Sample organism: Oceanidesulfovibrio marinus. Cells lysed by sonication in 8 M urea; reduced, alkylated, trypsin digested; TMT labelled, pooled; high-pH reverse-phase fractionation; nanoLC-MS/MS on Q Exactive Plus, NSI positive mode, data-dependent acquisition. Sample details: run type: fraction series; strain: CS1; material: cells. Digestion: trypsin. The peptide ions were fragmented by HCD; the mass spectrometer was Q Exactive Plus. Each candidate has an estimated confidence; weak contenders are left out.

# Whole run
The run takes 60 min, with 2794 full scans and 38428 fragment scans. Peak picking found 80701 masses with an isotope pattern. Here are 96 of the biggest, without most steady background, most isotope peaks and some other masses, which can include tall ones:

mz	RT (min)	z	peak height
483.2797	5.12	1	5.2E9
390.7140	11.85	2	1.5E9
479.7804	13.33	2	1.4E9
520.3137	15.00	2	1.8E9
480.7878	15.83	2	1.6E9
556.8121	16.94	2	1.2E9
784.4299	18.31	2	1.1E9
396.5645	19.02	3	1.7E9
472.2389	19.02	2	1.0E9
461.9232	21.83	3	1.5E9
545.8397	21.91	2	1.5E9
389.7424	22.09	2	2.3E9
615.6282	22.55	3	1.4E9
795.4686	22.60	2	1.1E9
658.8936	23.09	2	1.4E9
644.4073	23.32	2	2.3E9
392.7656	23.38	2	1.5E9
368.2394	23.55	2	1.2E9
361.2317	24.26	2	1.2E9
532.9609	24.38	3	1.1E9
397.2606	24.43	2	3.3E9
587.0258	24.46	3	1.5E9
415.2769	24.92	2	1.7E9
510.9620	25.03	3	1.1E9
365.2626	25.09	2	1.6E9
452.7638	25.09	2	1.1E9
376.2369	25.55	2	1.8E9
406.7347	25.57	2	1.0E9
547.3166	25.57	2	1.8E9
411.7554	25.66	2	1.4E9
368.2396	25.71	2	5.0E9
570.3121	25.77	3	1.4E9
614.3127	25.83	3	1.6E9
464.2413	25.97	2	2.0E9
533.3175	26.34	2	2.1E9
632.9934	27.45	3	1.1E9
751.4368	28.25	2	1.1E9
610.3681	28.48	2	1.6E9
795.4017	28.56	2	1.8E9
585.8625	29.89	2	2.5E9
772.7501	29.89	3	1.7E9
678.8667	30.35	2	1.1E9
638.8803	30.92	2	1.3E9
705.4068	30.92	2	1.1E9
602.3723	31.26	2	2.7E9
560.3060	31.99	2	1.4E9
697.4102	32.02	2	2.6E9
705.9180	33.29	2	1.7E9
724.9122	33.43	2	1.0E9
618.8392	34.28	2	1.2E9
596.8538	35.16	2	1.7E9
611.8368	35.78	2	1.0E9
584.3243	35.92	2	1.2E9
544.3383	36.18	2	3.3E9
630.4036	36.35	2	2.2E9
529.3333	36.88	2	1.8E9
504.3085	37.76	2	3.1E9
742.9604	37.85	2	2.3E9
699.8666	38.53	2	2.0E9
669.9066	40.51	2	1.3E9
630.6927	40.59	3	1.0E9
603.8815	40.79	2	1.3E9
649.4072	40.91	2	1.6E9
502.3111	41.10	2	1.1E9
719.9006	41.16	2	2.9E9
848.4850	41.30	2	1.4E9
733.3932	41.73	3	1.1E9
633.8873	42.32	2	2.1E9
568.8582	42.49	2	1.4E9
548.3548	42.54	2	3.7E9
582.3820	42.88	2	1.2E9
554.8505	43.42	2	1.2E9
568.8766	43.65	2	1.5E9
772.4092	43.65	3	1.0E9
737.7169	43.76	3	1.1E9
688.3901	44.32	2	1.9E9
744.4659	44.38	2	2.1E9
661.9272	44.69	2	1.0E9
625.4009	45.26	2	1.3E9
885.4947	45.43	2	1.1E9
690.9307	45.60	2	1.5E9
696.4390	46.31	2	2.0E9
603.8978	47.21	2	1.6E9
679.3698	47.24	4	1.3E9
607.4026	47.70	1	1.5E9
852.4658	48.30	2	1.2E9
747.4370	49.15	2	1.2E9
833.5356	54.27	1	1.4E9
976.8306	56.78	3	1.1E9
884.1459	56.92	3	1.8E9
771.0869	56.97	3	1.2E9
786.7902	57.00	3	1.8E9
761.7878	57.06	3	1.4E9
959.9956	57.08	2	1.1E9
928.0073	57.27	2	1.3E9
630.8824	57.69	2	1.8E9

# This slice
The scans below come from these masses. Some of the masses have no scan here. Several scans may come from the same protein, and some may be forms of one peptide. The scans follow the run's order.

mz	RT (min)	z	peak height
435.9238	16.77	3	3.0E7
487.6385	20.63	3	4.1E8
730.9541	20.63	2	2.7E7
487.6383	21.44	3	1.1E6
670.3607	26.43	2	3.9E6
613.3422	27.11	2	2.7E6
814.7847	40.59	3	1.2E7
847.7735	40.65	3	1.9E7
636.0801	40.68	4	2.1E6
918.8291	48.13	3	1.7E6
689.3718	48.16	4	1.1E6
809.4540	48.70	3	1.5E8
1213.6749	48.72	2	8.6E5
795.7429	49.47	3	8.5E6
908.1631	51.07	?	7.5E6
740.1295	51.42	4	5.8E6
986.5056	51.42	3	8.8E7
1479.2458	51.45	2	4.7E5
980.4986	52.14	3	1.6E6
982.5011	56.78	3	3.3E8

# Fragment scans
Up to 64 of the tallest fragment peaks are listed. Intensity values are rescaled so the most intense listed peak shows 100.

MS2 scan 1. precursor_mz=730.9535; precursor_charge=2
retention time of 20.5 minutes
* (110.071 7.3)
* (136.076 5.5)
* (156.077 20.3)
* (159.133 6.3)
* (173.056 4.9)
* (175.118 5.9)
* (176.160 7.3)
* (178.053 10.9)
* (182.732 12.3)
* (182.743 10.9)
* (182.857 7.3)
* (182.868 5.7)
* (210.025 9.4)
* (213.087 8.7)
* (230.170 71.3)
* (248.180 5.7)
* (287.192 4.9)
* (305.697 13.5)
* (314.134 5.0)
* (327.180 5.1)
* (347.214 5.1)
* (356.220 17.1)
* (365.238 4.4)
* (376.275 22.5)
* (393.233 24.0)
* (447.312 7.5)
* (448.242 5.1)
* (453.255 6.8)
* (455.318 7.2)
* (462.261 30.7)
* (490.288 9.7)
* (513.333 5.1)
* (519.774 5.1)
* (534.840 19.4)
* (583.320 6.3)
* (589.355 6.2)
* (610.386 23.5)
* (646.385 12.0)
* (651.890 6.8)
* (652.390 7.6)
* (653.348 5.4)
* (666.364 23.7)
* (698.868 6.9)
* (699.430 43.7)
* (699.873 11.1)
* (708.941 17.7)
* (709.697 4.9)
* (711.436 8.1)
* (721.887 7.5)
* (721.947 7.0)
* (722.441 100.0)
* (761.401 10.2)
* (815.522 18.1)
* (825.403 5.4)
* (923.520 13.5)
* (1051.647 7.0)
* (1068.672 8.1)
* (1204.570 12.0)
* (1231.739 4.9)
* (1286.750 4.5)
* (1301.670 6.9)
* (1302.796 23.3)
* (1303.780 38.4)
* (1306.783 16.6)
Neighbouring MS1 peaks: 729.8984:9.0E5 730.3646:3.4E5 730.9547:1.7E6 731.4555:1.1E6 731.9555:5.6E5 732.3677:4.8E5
Peptide call: (tmt)-YPRPTAVAK(tmt)
Certainty: 95%
Source protein: 2Fe-2S iron-sulfur cluster binding domain-containing protein (E8L03_11880, A0ABX6NH41)
Peak assignments:
y1+ +K(tmt) 376.28
y2+ +A 447.31
y6+ 815.52
y8+ +PR 1068.67
y8++ 534.84
b1+ +(tmt)-Y 393.23
b2+ +P 490.29
b3+ +R 646.39
y8-NH3+ 1051.65
a1+ 365.24
precursor-H2O++ 721.95
precursor-NH3++ 722.44
imm Y 136.08
tag ion 230.17
Likely also present: (tmt)-M(ox)IYGDQAEDPDTPK(tmt)H, 3+, precursor 731.03. Ions: y1+ 156.08, y2+ 513.33, y3+ 610.39, b3+ 653.35, y4+ 711.44, b5+ 825.40, y6+ 923.52

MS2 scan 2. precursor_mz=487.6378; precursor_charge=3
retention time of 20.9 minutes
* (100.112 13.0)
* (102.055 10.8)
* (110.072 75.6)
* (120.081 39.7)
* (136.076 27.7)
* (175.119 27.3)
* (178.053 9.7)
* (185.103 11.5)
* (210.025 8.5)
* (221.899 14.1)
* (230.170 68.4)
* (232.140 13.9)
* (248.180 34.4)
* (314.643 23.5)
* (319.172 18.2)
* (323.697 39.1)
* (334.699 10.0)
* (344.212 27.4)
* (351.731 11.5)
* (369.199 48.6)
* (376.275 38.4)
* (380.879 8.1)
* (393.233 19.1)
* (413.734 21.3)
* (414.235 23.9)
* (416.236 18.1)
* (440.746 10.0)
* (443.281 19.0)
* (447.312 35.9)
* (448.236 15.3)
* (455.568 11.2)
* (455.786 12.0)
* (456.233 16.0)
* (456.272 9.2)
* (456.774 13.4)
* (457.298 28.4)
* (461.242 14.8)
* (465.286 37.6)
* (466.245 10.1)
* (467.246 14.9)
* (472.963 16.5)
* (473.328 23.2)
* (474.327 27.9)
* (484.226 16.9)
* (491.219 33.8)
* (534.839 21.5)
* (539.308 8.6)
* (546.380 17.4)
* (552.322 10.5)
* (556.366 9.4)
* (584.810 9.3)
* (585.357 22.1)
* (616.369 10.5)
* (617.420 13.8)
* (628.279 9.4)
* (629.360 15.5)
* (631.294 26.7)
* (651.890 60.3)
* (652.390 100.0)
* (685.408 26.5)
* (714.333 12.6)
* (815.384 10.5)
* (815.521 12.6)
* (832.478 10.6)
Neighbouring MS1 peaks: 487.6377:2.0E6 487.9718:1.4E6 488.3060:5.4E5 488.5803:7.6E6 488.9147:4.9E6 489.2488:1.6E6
Same neutral mass as scan 1, at another charge and at about the same time. The peaks in common include scan 1's b1+, y1+, y2+, y6+ and y8++.
Peptide call: (tmt)-YPRPTAVAK(tmt)
Certainty: 99%
Source protein: 2Fe-2S iron-sulfur cluster binding domain-containing protein (E8L03_11880, A0ABX6NH41)
Peak assignments:
y1+ +K(tmt) 376.28
y2+ +A 447.31
y3+ +V 546.38
y4+ +A 617.42
y6+ +PT 815.52
y8++ +PR 534.84
b1+ +(tmt)-Y 393.23
b3++ +PR 323.70
b3-NH3+ 629.36
b5-NH3++ 414.24
imm Y 136.08
tag ion 230.17
Likely also present: (tmt)-NLQTM(ox)FDHGR, 3+, precursor 488.58. Ions: y1+ 175.12, y2+ 232.14, y3+ 369.20, b2+ 457.30, y4+ 484.23, b3+ 585.36, y5+ 631.29

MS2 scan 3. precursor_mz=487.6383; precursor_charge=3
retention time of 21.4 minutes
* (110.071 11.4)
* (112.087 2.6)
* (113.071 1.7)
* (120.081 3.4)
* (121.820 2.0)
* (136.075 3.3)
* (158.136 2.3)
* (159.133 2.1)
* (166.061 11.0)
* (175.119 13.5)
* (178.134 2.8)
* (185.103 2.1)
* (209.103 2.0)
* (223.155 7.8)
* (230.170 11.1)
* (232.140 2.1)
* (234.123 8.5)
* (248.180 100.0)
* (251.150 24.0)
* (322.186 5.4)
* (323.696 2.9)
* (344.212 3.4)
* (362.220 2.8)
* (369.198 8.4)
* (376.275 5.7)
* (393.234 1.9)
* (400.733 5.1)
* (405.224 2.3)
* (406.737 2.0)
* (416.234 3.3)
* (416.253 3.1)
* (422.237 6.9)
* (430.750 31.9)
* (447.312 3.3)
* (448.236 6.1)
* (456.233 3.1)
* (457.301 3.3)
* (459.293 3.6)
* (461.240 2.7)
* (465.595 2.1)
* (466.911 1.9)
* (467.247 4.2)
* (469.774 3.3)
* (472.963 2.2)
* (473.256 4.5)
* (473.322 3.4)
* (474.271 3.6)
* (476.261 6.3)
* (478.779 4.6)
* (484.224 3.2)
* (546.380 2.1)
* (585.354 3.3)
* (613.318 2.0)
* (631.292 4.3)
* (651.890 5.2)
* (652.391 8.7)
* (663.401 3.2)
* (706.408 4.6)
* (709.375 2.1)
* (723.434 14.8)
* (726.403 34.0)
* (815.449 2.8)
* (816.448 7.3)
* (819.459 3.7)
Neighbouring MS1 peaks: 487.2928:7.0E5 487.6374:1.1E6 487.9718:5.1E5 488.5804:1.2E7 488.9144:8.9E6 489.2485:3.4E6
The same neutral mass as scan 1, at another charge. The peaks in common include that scan's b1+, y1+ and y2+.
Peptide call: (tmt)-YPRPTAVAK(tmt)
Certainty: 90%
Source protein: 2Fe-2S iron-sulfur cluster binding domain-containing protein (E8L03_11880, A0ABX6NH41)
Peak assignments:
y1+ +K(tmt) 376.28
y2+ +A 447.31
y3+ +V 546.38
b1+ +(tmt)-Y 393.23
b3++ +PR 323.70
imm R-NH3 112.09
imm Y 136.08
tag ion 230.17
Likely also present: (tmt)-NLQTM(ox)FDHGR, 3+, precursor 488.58. Ions: y1+ 175.12, y2+ 232.14, y3+ 369.20, y4+ 484.22, b3+ 585.35, y5+ 631.29

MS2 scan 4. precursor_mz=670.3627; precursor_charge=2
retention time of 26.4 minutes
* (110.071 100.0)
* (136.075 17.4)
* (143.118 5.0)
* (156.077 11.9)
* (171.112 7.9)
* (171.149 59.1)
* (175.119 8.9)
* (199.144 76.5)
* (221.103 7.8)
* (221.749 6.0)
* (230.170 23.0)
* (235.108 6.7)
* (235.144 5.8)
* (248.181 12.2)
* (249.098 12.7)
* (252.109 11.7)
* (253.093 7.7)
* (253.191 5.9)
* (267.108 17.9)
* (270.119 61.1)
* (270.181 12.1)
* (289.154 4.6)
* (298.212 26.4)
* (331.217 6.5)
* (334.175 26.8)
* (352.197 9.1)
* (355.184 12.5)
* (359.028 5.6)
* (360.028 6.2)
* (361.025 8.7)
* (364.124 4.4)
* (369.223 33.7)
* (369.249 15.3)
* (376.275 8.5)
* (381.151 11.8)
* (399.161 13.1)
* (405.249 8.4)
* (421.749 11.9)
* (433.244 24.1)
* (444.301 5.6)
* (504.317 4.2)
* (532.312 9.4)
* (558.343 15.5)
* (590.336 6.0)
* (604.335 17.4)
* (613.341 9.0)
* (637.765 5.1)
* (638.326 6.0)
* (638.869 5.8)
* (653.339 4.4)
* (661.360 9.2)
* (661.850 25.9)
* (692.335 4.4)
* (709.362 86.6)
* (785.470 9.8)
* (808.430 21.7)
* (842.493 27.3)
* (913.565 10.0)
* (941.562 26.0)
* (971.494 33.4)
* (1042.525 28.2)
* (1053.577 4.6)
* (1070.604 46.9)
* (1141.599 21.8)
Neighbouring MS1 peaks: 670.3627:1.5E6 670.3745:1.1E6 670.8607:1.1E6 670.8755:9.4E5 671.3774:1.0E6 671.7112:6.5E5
Peptide call: (tmt)-TLNINGVEHN
Certainty: 99%
Source protein: 2Fe-2S iron-sulfur cluster binding domain-containing protein (E8L03_11880, A0ABX6NH41)
Peak assignments:
y2+ +HN 270.12
y3+ +E 399.16
b1+ +(tmt)-T 331.22
b2+ +L 444.30
b3+ +N 558.34
b5+ +IN 785.47
b6+ +G 842.49
b7+ +V 941.56
b8+ +E 1070.60
b9++ +H 604.34
y2-H2O+ 252.11
y2-NH3+ 253.09
y3-H2O+ 381.15
b8-NH3+ 1053.58
a7+ 913.57
precursor-H2O++ 661.36
precursor-NH3++ 661.85
imm H 110.07
tag ion 230.17

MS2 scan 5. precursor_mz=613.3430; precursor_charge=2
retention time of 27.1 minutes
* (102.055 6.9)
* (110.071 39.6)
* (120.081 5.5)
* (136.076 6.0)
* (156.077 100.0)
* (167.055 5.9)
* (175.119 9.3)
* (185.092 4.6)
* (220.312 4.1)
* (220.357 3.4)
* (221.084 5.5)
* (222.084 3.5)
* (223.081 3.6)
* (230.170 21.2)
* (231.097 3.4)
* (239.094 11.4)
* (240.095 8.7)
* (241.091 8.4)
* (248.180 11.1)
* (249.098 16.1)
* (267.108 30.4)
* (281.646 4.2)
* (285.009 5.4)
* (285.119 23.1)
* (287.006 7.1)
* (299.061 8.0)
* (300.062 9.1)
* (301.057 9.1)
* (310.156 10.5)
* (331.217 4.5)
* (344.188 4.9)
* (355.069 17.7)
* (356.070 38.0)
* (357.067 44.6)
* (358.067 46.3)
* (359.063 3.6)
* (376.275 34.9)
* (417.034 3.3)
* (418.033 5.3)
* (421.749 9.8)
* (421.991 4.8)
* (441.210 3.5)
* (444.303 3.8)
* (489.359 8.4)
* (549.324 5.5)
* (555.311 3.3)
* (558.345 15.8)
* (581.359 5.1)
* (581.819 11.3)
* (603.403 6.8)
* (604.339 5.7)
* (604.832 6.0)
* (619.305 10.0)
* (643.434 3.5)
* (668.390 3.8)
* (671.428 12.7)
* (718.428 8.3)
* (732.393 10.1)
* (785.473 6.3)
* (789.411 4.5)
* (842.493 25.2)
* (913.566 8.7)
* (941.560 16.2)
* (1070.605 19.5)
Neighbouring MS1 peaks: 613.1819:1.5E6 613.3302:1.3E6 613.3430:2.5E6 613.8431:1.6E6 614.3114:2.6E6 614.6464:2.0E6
Relative to scan 4, the neutral mass is about 114.04 Da lighter. Recurring here: that scan's b1+, b2+, b3+, b5+, b6+, b7+ and b8+. Moved by the same mass: that scan's y2+ to 156.08 (y1+ here), y3+ to 285.12 (y2+ here).
Peptide call: (tmt)-TLNINGVEH
Certainty: 99%
Source protein: 2Fe-2S iron-sulfur cluster binding domain-containing protein (E8L03_11880, A0ABX6NH41)
Peak assignments:
y1+ +H 156.08
y2+ +E 285.12
y4+ +GV 441.21
b1+ +(tmt)-T 331.22
b2+ +L 444.30
b3+ +N 558.35
b4+ +I 671.43
b5+ +N 785.47
b6+ +G 842.49
b7+ +V 941.56
b8+ +E 1070.61
y2-H2O+ 267.11
a4+ 643.43
a7+ 913.57
precursor-H2O++ 604.34
precursor-NH3++ 604.83
imm E 102.06
imm H 110.07
tag ion 230.17

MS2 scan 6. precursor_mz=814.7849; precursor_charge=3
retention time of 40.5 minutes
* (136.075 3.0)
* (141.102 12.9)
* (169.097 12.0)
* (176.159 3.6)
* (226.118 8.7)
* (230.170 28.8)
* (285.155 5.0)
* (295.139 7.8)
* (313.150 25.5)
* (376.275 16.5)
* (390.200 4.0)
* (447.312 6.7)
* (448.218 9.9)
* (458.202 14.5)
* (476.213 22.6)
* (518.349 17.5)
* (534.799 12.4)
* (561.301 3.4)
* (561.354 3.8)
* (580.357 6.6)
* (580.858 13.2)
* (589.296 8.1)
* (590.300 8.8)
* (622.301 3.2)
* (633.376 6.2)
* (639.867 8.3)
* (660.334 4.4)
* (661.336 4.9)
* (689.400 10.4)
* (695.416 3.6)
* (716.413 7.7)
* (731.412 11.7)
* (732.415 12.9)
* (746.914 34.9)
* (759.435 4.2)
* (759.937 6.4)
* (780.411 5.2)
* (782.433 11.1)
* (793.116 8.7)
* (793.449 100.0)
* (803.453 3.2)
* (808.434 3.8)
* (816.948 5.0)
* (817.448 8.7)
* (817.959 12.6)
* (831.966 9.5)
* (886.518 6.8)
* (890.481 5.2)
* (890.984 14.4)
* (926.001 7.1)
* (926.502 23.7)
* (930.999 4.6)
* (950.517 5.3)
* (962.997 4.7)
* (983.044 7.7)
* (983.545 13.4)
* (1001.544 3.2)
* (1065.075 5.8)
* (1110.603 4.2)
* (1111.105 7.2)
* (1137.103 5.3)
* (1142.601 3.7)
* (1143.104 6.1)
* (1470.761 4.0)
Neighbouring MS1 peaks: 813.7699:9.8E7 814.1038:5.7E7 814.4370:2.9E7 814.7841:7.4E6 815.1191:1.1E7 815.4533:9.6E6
Peptide call: (tmt)-C(cam)TGYK(tmt)PLVDAVM(ox)DAAK(tmt)
Certainty: 99%
Source protein: 2Fe-2S iron-sulfur cluster binding domain-containing protein (E8L03_11880, A0ABX6NH41)
Peak assignments:
y1+ +K(tmt) 376.28
y2+ +A 447.31
y3+ +A 518.35
y4+ +D 633.38
y5+ +M(ox) 780.41
y7+ +AV 950.52
b1+ +(tmt)-C(cam) 390.20
b5++ 534.80
b7++ +PL 639.87
b8++ +V 689.40
b9++ +D 746.91
b10++ +A 782.43
b11++ +V 831.97
b13++ +M(ox)D 963.00
y5-CH4SO+ 716.41
y7-CH4SO+ 886.52
y8-CH4SO+ 1001.54
precursor-CH4SO+++ 793.45
imm Y 136.08
tag ion 230.17

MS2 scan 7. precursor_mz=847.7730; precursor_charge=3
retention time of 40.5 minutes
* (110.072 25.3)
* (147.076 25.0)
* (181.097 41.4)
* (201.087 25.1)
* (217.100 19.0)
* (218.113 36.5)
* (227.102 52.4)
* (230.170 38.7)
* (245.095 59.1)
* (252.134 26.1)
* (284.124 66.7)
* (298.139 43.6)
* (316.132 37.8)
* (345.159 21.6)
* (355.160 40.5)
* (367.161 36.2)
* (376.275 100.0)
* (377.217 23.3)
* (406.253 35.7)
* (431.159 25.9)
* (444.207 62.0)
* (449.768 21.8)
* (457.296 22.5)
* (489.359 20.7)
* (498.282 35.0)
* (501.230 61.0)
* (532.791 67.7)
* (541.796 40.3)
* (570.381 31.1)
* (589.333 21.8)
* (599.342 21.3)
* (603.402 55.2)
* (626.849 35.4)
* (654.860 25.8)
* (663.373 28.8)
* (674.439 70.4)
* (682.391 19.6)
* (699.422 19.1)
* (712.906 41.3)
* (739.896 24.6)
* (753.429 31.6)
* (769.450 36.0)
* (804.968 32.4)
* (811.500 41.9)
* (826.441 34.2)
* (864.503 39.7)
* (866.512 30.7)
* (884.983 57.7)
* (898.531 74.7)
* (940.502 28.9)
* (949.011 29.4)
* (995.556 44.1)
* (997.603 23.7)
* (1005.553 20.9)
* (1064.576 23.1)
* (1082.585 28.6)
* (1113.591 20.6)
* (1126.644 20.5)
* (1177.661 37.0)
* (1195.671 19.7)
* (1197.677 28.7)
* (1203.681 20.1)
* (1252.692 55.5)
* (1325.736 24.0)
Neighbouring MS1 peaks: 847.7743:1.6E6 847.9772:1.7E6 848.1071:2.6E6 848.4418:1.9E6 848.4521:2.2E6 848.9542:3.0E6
Peptide call: M(ox)PADTLQC(cam)ALVQAEVSHANIK(tmt)
Certainty: 95%
Source protein: 2Fe-2S iron-sulfur cluster binding domain-containing protein (E8L03_11880, A0ABX6NH41)
Peak assignments:
y1+ +K(tmt) 376.28
y2+ +I 489.36
y3+ +N 603.40
y4+ +A 674.44
y5+ +H 811.50
y5++ 406.25
y6+ +S 898.53
y6++ 449.77
y7+ +V 997.60
y8+ +E 1126.64
y9+ +A 1197.68
y9++ 599.34
y10+ +Q 1325.74
y10++ 663.37
y11++ +V 712.91
y12++ +L 769.45
y13++ +A 804.97
y14++ +C(cam) 884.98
y15++ +Q 949.01
y16++ +L 1005.55
y18++ +DT 1113.59
b2+ +M(ox)P 245.10
b3+ +A 316.13
b4+ +D 431.16
y10-NH3++ 654.86
y15-NH3++ 940.50
b2-CH4SO+ 181.10
b3-CH4SO+ 252.13
b4-CH4SO+ 367.16
a2+ 217.10
precursor-CH4SO+++ 826.44
int AE 201.09
int PAD 284.12
int C(cam)AL 345.16
imm H 110.07
tag ion 230.17

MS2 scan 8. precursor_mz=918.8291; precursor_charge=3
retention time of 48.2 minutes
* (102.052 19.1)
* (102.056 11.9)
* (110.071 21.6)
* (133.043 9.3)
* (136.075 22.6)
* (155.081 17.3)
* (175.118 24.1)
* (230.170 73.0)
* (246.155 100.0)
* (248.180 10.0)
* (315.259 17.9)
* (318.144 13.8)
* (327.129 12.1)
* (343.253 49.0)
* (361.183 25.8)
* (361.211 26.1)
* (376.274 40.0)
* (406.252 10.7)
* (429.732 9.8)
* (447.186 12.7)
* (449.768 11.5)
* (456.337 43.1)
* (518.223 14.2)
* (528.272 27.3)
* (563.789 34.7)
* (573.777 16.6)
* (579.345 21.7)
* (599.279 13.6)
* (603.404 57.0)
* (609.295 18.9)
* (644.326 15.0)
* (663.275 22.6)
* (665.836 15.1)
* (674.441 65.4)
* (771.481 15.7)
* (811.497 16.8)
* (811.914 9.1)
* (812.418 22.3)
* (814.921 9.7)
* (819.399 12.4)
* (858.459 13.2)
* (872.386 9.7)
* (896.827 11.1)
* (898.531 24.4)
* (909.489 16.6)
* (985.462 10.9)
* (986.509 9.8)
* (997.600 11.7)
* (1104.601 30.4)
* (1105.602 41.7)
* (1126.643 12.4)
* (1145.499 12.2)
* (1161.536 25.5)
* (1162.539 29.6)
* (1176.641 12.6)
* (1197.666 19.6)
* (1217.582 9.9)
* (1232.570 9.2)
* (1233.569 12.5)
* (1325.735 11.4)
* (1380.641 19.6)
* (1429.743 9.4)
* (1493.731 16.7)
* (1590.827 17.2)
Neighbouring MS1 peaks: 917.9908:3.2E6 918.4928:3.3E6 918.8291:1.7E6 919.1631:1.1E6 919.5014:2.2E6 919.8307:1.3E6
Compared with scan 7, the neutral mass is about 213.17 Da heavier. The peaks in common include that scan's y5+, y5++, y6+, y6++, y7+, y8+, y9+ and y10+. Moved by the same mass: that scan's b4+ to 644.33.
Peptide call: (tmt)-MPADTLQC(cam)ALVQAEVSHANIK(tmt)
Certainty: 99%
Source protein: 2Fe-2S iron-sulfur cluster binding domain-containing protein (E8L03_11880, A0ABX6NH41)
Peak assignments:
y1+ +K(tmt) 376.27
y3+ +NI 603.40
y4+ +A 674.44
y5+ +H 811.50
y5++ 406.25
y6+ +S 898.53
y6++ 449.77
y7+ +V 997.60
y8+ +E 1126.64
y9+ +A 1197.67
y10+ +Q 1325.74
b1+ +(tmt)-M 361.21
b4+ +PAD 644.33
b6+ +TL 858.46
b7+ +Q 986.51
b9+ +C(cam)A 1217.58
b11+ +LV 1429.74
imm E 102.06
imm H 110.07
imm C(cam) 133.04
tag ion 230.17

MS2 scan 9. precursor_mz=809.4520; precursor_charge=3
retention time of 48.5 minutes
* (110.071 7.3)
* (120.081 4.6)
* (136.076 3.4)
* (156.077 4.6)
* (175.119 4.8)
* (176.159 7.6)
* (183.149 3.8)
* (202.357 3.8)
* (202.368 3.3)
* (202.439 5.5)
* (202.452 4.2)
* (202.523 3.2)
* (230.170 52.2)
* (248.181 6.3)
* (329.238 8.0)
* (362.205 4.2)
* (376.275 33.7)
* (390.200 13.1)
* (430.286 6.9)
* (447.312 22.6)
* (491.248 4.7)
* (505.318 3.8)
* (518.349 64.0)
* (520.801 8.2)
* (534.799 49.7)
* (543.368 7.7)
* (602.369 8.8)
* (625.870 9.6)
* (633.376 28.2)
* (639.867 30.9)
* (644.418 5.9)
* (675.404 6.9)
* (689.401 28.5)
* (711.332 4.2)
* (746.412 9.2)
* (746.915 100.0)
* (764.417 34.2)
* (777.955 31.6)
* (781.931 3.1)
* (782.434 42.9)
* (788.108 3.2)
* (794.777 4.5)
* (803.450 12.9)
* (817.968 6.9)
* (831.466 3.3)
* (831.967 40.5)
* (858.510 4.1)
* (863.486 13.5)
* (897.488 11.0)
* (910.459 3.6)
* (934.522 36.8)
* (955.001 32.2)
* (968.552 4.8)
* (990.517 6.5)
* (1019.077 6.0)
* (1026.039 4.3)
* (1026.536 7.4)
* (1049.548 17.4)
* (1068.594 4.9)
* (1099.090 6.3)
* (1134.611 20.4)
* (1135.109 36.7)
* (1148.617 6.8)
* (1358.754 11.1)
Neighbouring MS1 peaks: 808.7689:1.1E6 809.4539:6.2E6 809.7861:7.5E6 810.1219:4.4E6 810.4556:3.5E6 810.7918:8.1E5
Relative to scan 6, this peptide measures about 16.00 Da lighter. The peaks in common include that scan's b8++, b9++, b10++, b11++, y1+, y2+, y3+ and y4+. Shifted by that mass, divided by the ion's charge: that scan's b13++ to 955.00, y5+ to 764.42, y7+ to 934.52.
Peptide call: (tmt)-C(cam)TGYK(tmt)PLVDAVMDAAK(tmt)
Certainty: 99%
Source protein: 2Fe-2S iron-sulfur cluster binding domain-containing protein (E8L03_11880, A0ABX6NH41)
Peak assignments:
y1+ +K(tmt) 376.28
y2+ +A 447.31
y3+ +A 518.35
y4+ +D 633.38
y5+ +M 764.42
y6+ +V 863.49
y7+ +A 934.52
y8+ +D 1049.55
y9+ +V 1148.62
y11+ +PL 1358.75
y12++ +K(tmt) 858.51
y14++ +GY 968.55
y15++ +T 1019.08
b1+ +(tmt)-C(cam) 390.20
b2+ +T 491.25
b4+ +GY 711.33
b5+ +K(tmt) 1068.59
b5++ 534.80
b7++ +PL 639.87
b8++ +V 689.40
b9++ +D 746.92
b10++ +A 782.43
b11++ +V 831.97
b12++ +M 897.49
b13++ +D 955.00
b14++ +A 990.52
b15++ +A 1026.04
y2-NH3+ 430.29
y5-H2O+ 746.41
a1+ 362.21
precursor-H2O+++ 803.45
int GYK(tmt)P 675.40
imm Y 136.08
tag ion 230.17
b15++ iso1 1026.54

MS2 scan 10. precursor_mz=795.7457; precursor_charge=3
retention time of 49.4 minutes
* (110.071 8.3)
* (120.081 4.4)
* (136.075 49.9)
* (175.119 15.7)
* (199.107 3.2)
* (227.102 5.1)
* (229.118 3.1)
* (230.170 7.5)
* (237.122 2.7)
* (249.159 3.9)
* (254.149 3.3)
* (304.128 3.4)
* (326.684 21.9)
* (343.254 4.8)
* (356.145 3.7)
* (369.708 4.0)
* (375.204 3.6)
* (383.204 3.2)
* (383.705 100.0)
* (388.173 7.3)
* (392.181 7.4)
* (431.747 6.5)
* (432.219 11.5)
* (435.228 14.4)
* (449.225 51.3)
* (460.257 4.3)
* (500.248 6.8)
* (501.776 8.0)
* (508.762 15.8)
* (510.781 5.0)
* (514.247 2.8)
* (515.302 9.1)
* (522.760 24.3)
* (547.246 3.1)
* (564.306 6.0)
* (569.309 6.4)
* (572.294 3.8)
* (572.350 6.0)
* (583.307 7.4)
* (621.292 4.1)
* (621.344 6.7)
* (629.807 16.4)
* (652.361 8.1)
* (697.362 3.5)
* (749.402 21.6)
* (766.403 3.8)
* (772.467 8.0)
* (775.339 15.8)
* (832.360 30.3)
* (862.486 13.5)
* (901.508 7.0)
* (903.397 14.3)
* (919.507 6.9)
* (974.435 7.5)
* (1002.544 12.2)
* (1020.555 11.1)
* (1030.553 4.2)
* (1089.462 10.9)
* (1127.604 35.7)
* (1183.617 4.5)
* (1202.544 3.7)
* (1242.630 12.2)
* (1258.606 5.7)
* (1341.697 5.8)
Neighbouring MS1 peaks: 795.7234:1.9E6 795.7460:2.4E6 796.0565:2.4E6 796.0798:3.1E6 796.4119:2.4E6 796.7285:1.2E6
Peptide call: (tmt)-GVEHNMFVDPEESLANVLR
Certainty: 99%
Source protein: 2Fe-2S iron-sulfur cluster binding domain-containing protein (E8L03_11880, A0ABX6NH41)
Peak assignments:
y1+ +R 175.12
y5+ 572.35
y7+ +SL 772.47
y8+ +E 901.51
y9+ +E 1030.55
y10+ +P 1127.60
y10++ 564.31
y11+ +D 1242.63
y12+ +V 1341.70
b3+ +(tmt)-GVE 515.30
b4+ +H 652.36
b4++ 326.68
b5+ +N 766.40
b5++ 383.71
b6++ +M 449.23
b7++ +F 522.76
b8++ +V 572.29
b9+ +D 1258.61
b9++ 629.81
b7-NH3++ 514.25
b9-NH3++ 621.29
int PE-CO 199.11
int PE 227.10
int VE 229.12
int PEE 356.15
imm H 110.07
imm F 120.08
tag ion 230.17

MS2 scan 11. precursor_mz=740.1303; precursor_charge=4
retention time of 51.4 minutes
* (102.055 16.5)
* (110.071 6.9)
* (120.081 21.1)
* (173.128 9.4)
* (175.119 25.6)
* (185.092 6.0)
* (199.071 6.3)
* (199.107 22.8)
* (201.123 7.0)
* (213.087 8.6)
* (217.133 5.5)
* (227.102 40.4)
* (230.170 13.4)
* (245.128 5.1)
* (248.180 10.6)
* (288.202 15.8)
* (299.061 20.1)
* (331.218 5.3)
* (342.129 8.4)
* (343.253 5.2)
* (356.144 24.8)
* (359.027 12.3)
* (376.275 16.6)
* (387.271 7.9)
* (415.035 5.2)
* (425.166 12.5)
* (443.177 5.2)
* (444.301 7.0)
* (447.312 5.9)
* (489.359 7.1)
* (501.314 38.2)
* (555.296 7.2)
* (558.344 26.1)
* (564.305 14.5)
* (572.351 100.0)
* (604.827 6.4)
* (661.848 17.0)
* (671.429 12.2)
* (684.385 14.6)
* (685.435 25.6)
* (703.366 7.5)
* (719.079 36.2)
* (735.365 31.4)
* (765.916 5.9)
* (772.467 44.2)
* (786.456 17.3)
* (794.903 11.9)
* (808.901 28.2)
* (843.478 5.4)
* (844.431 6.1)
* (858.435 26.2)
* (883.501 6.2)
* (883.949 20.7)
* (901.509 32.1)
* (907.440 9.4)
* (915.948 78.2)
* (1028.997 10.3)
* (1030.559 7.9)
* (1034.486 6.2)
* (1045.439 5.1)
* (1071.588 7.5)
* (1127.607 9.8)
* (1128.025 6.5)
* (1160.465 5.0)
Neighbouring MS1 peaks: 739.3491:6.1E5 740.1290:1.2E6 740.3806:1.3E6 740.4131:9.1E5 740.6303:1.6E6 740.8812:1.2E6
Compared with scan 10, this peptide measures about 572.28 Da heavier. Shared peaks include scan 10's y1+, y5+, y7+, y8+, y9+, y10+ and y10++. Shifted by that mass, divided by the ion's charge: scan 10's b6++ to 735.37 (b11++ here), b7++ to 808.90 (b12++ here), b8++ to 858.44 (b13++ here), b9++ to 915.95 (b14++ here).
Peptide call: (tmt)-TLNIN(deam)GVEHNM(ox)FVDPEESLANVLR
Certainty: 99%
Source protein: 2Fe-2S iron-sulfur cluster binding domain-containing protein (E8L03_11880, A0ABX6NH41)
Peak assignments:
y1+ +R 175.12
y2+ +L 288.20
y3+ +V 387.27
y4+ +N 501.31
y5+ +A 572.35
y6+ +L 685.44
y7+ +S 772.47
y8+ +E 901.51
y9+ +E 1030.56
y10+ +P 1127.61
y10++ 564.31
b1+ +(tmt)-T 331.22
b2+ +L 444.30
b3+ +N 558.34
b4+ +I 671.43
b5+ +N(deam) 786.46
b6+ +G 843.48
b8+ +VE 1071.59
b9++ +H 604.83
b10++ +N 661.85
b11++ +M(ox) 735.37
b12++ +F 808.90
b13++ +V 858.44
b14++ +D 915.95
b16++ +PE 1029.00
y8-H2O+ 883.50
y10-H2O++ 555.30
b14-NH3++ 907.44
b18-H2O++ 1128.03
int SL-CO 173.13
int DP-CO 185.09
int PE-CO 199.11
int SL 201.12
int DP 213.09
int PE 227.10
int DPE 342.13
int PEE 356.14
int PEES 443.18
imm E 102.06
imm H 110.07
imm F 120.08
tag ion 230.17

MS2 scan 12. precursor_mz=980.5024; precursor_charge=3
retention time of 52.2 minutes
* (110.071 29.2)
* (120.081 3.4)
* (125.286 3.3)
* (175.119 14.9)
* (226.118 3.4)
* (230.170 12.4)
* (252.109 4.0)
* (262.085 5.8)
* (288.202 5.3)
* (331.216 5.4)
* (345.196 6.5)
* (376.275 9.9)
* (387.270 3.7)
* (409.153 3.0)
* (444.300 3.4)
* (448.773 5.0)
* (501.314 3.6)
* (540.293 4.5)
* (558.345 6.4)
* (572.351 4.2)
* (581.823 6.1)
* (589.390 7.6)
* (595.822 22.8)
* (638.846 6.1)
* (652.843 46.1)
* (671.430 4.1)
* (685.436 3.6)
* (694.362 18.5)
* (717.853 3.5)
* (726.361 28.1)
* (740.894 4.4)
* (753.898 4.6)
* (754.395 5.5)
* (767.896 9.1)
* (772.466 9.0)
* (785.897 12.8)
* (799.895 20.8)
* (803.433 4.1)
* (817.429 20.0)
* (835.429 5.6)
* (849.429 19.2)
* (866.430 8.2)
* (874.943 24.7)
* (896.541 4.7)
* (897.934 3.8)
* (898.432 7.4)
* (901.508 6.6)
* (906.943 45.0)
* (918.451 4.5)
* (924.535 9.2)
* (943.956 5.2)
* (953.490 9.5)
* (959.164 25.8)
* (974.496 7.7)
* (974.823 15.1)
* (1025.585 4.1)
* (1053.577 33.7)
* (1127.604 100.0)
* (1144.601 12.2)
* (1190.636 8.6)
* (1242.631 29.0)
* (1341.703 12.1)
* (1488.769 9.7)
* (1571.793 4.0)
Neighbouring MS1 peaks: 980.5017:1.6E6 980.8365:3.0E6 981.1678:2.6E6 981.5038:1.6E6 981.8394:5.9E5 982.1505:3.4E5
Compared with scan 11, this peptide measures about 18.01 Da lighter. The peaks in common include that scan's y2+, y3+, y4+, y5+, y6+, y7+, y8+ and y10+. Shifted by that mass, divided by the ion's charge: that scan's b8+ to 1053.58, b9++ to 595.82, b10++ to 652.84, b11++ to 726.36, b12++ to 799.90.
Peptide call: (tmt)-TLNIN(-nh3)GVEHNM(ox)FVDPEESLANVLR
Certainty: 70%
Source protein: 2Fe-2S iron-sulfur cluster binding domain-containing protein (E8L03_11880, A0ABX6NH41), if the peptide is right
Peak assignments:
y1+ +R 175.12
y2+ +L 288.20
y3+ +V 387.27
y4+ +N 501.31
y5+ +A 572.35
y6+ +L 685.44
y7+ +S 772.47
y8+ +E 901.51
y10+ +PE 1127.60
y11+ +D 1242.63
y12+ +V 1341.70
y13+ +F 1488.77
y16++ +HNM(ox) 943.96
b1+ +(tmt)-T 331.22
b2+ +L 444.30
b3+ +N 558.35
b4+ +I 671.43
b7+ +N(-nh3)GV 924.54
b8+ +E 1053.58
b9+ +H 1190.64
b9++ 595.82
b10++ +N 652.84
b11++ +M(ox) 726.36
b12++ +F 799.90
b13++ +V 849.43
b14++ +D 906.94
b11-NH3++ 717.85
b14-H2O++ 897.93
b14-NH3++ 898.43
a7+ 896.54
a8+ 1025.59
precursor-CH4SO+++ 959.16
precursor-H2O+++ 974.50
precursor-NH3+++ 974.82
int HN 252.11
int NM(ox) 262.09
int NM(ox)F 409.15
imm H 110.07
imm F 120.08
tag ion 230.17

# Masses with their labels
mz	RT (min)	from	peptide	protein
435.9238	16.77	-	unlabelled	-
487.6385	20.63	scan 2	(tmt)-YPRPTAVAK(tmt)	2Fe-2S iron-sulfur cluster binding domain-containing protein (A0ABX6NH41)
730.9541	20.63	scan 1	(tmt)-YPRPTAVAK(tmt)	2Fe-2S iron-sulfur cluster binding domain-containing protein (A0ABX6NH41)
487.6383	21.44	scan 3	(tmt)-YPRPTAVAK(tmt)	2Fe-2S iron-sulfur cluster binding domain-containing protein (A0ABX6NH41)
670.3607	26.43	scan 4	(tmt)-TLNINGVEHN	2Fe-2S iron-sulfur cluster binding domain-containing protein (A0ABX6NH41)
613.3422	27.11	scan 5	(tmt)-TLNINGVEH	2Fe-2S iron-sulfur cluster binding domain-containing protein (A0ABX6NH41)
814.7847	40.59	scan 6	(tmt)-C(cam)TGYK(tmt)PLVDAVM(ox)DAAK(tmt)	2Fe-2S iron-sulfur cluster binding domain-containing protein (A0ABX6NH41)
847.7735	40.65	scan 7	M(ox)PADTLQC(cam)ALVQAEVSHANIK(tmt)	2Fe-2S iron-sulfur cluster binding domain-containing protein (A0ABX6NH41)
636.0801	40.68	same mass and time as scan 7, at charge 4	M(ox)PADTLQC(cam)ALVQAEVSHANIK(tmt)	2Fe-2S iron-sulfur cluster binding domain-containing protein (A0ABX6NH41)
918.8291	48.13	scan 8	(tmt)-MPADTLQC(cam)ALVQAEVSHANIK(tmt)	2Fe-2S iron-sulfur cluster binding domain-containing protein (A0ABX6NH41)
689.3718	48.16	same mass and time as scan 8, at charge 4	(tmt)-MPADTLQC(cam)ALVQAEVSHANIK(tmt)	2Fe-2S iron-sulfur cluster binding domain-containing protein (A0ABX6NH41)
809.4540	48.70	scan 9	(tmt)-C(cam)TGYK(tmt)PLVDAVMDAAK(tmt)	2Fe-2S iron-sulfur cluster binding domain-containing protein (A0ABX6NH41)
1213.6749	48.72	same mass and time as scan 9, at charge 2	(tmt)-C(cam)TGYK(tmt)PLVDAVMDAAK(tmt)	2Fe-2S iron-sulfur cluster binding domain-containing protein (A0ABX6NH41)
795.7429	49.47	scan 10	(tmt)-GVEHNMFVDPEESLANVLR	2Fe-2S iron-sulfur cluster binding domain-containing protein (A0ABX6NH41)
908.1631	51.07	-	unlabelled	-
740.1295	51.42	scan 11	(tmt)-TLNIN(deam)GVEHNM(ox)FVDPEESLANVLR	2Fe-2S iron-sulfur cluster binding domain-containing protein (A0ABX6NH41)
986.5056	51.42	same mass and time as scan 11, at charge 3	(tmt)-TLNIN(deam)GVEHNM(ox)FVDPEESLANVLR	2Fe-2S iron-sulfur cluster binding domain-containing protein (A0ABX6NH41)
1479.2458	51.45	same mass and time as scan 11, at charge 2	(tmt)-TLNIN(deam)GVEHNM(ox)FVDPEESLANVLR	2Fe-2S iron-sulfur cluster binding domain-containing protein (A0ABX6NH41)
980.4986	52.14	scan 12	(tmt)-TLNIN(-nh3)GVEHNM(ox)FVDPEESLANVLR (uncertain)	2Fe-2S iron-sulfur cluster binding domain-containing protein (A0ABX6NH41), if the peptide is right
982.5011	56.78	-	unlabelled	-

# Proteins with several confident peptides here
- Scans 1, 2, 3, 4, 5, 6, 7, 8, 9, 10 and 11: 7 peptides of 2Fe-2S iron-sulfur cluster binding domain-containing protein (E8L03_11880, A0ABX6NH41). These scans cover residues 5-28, 139-154, 180-188 and 203-223 of its 907 residues. Scan 12 may belong here too.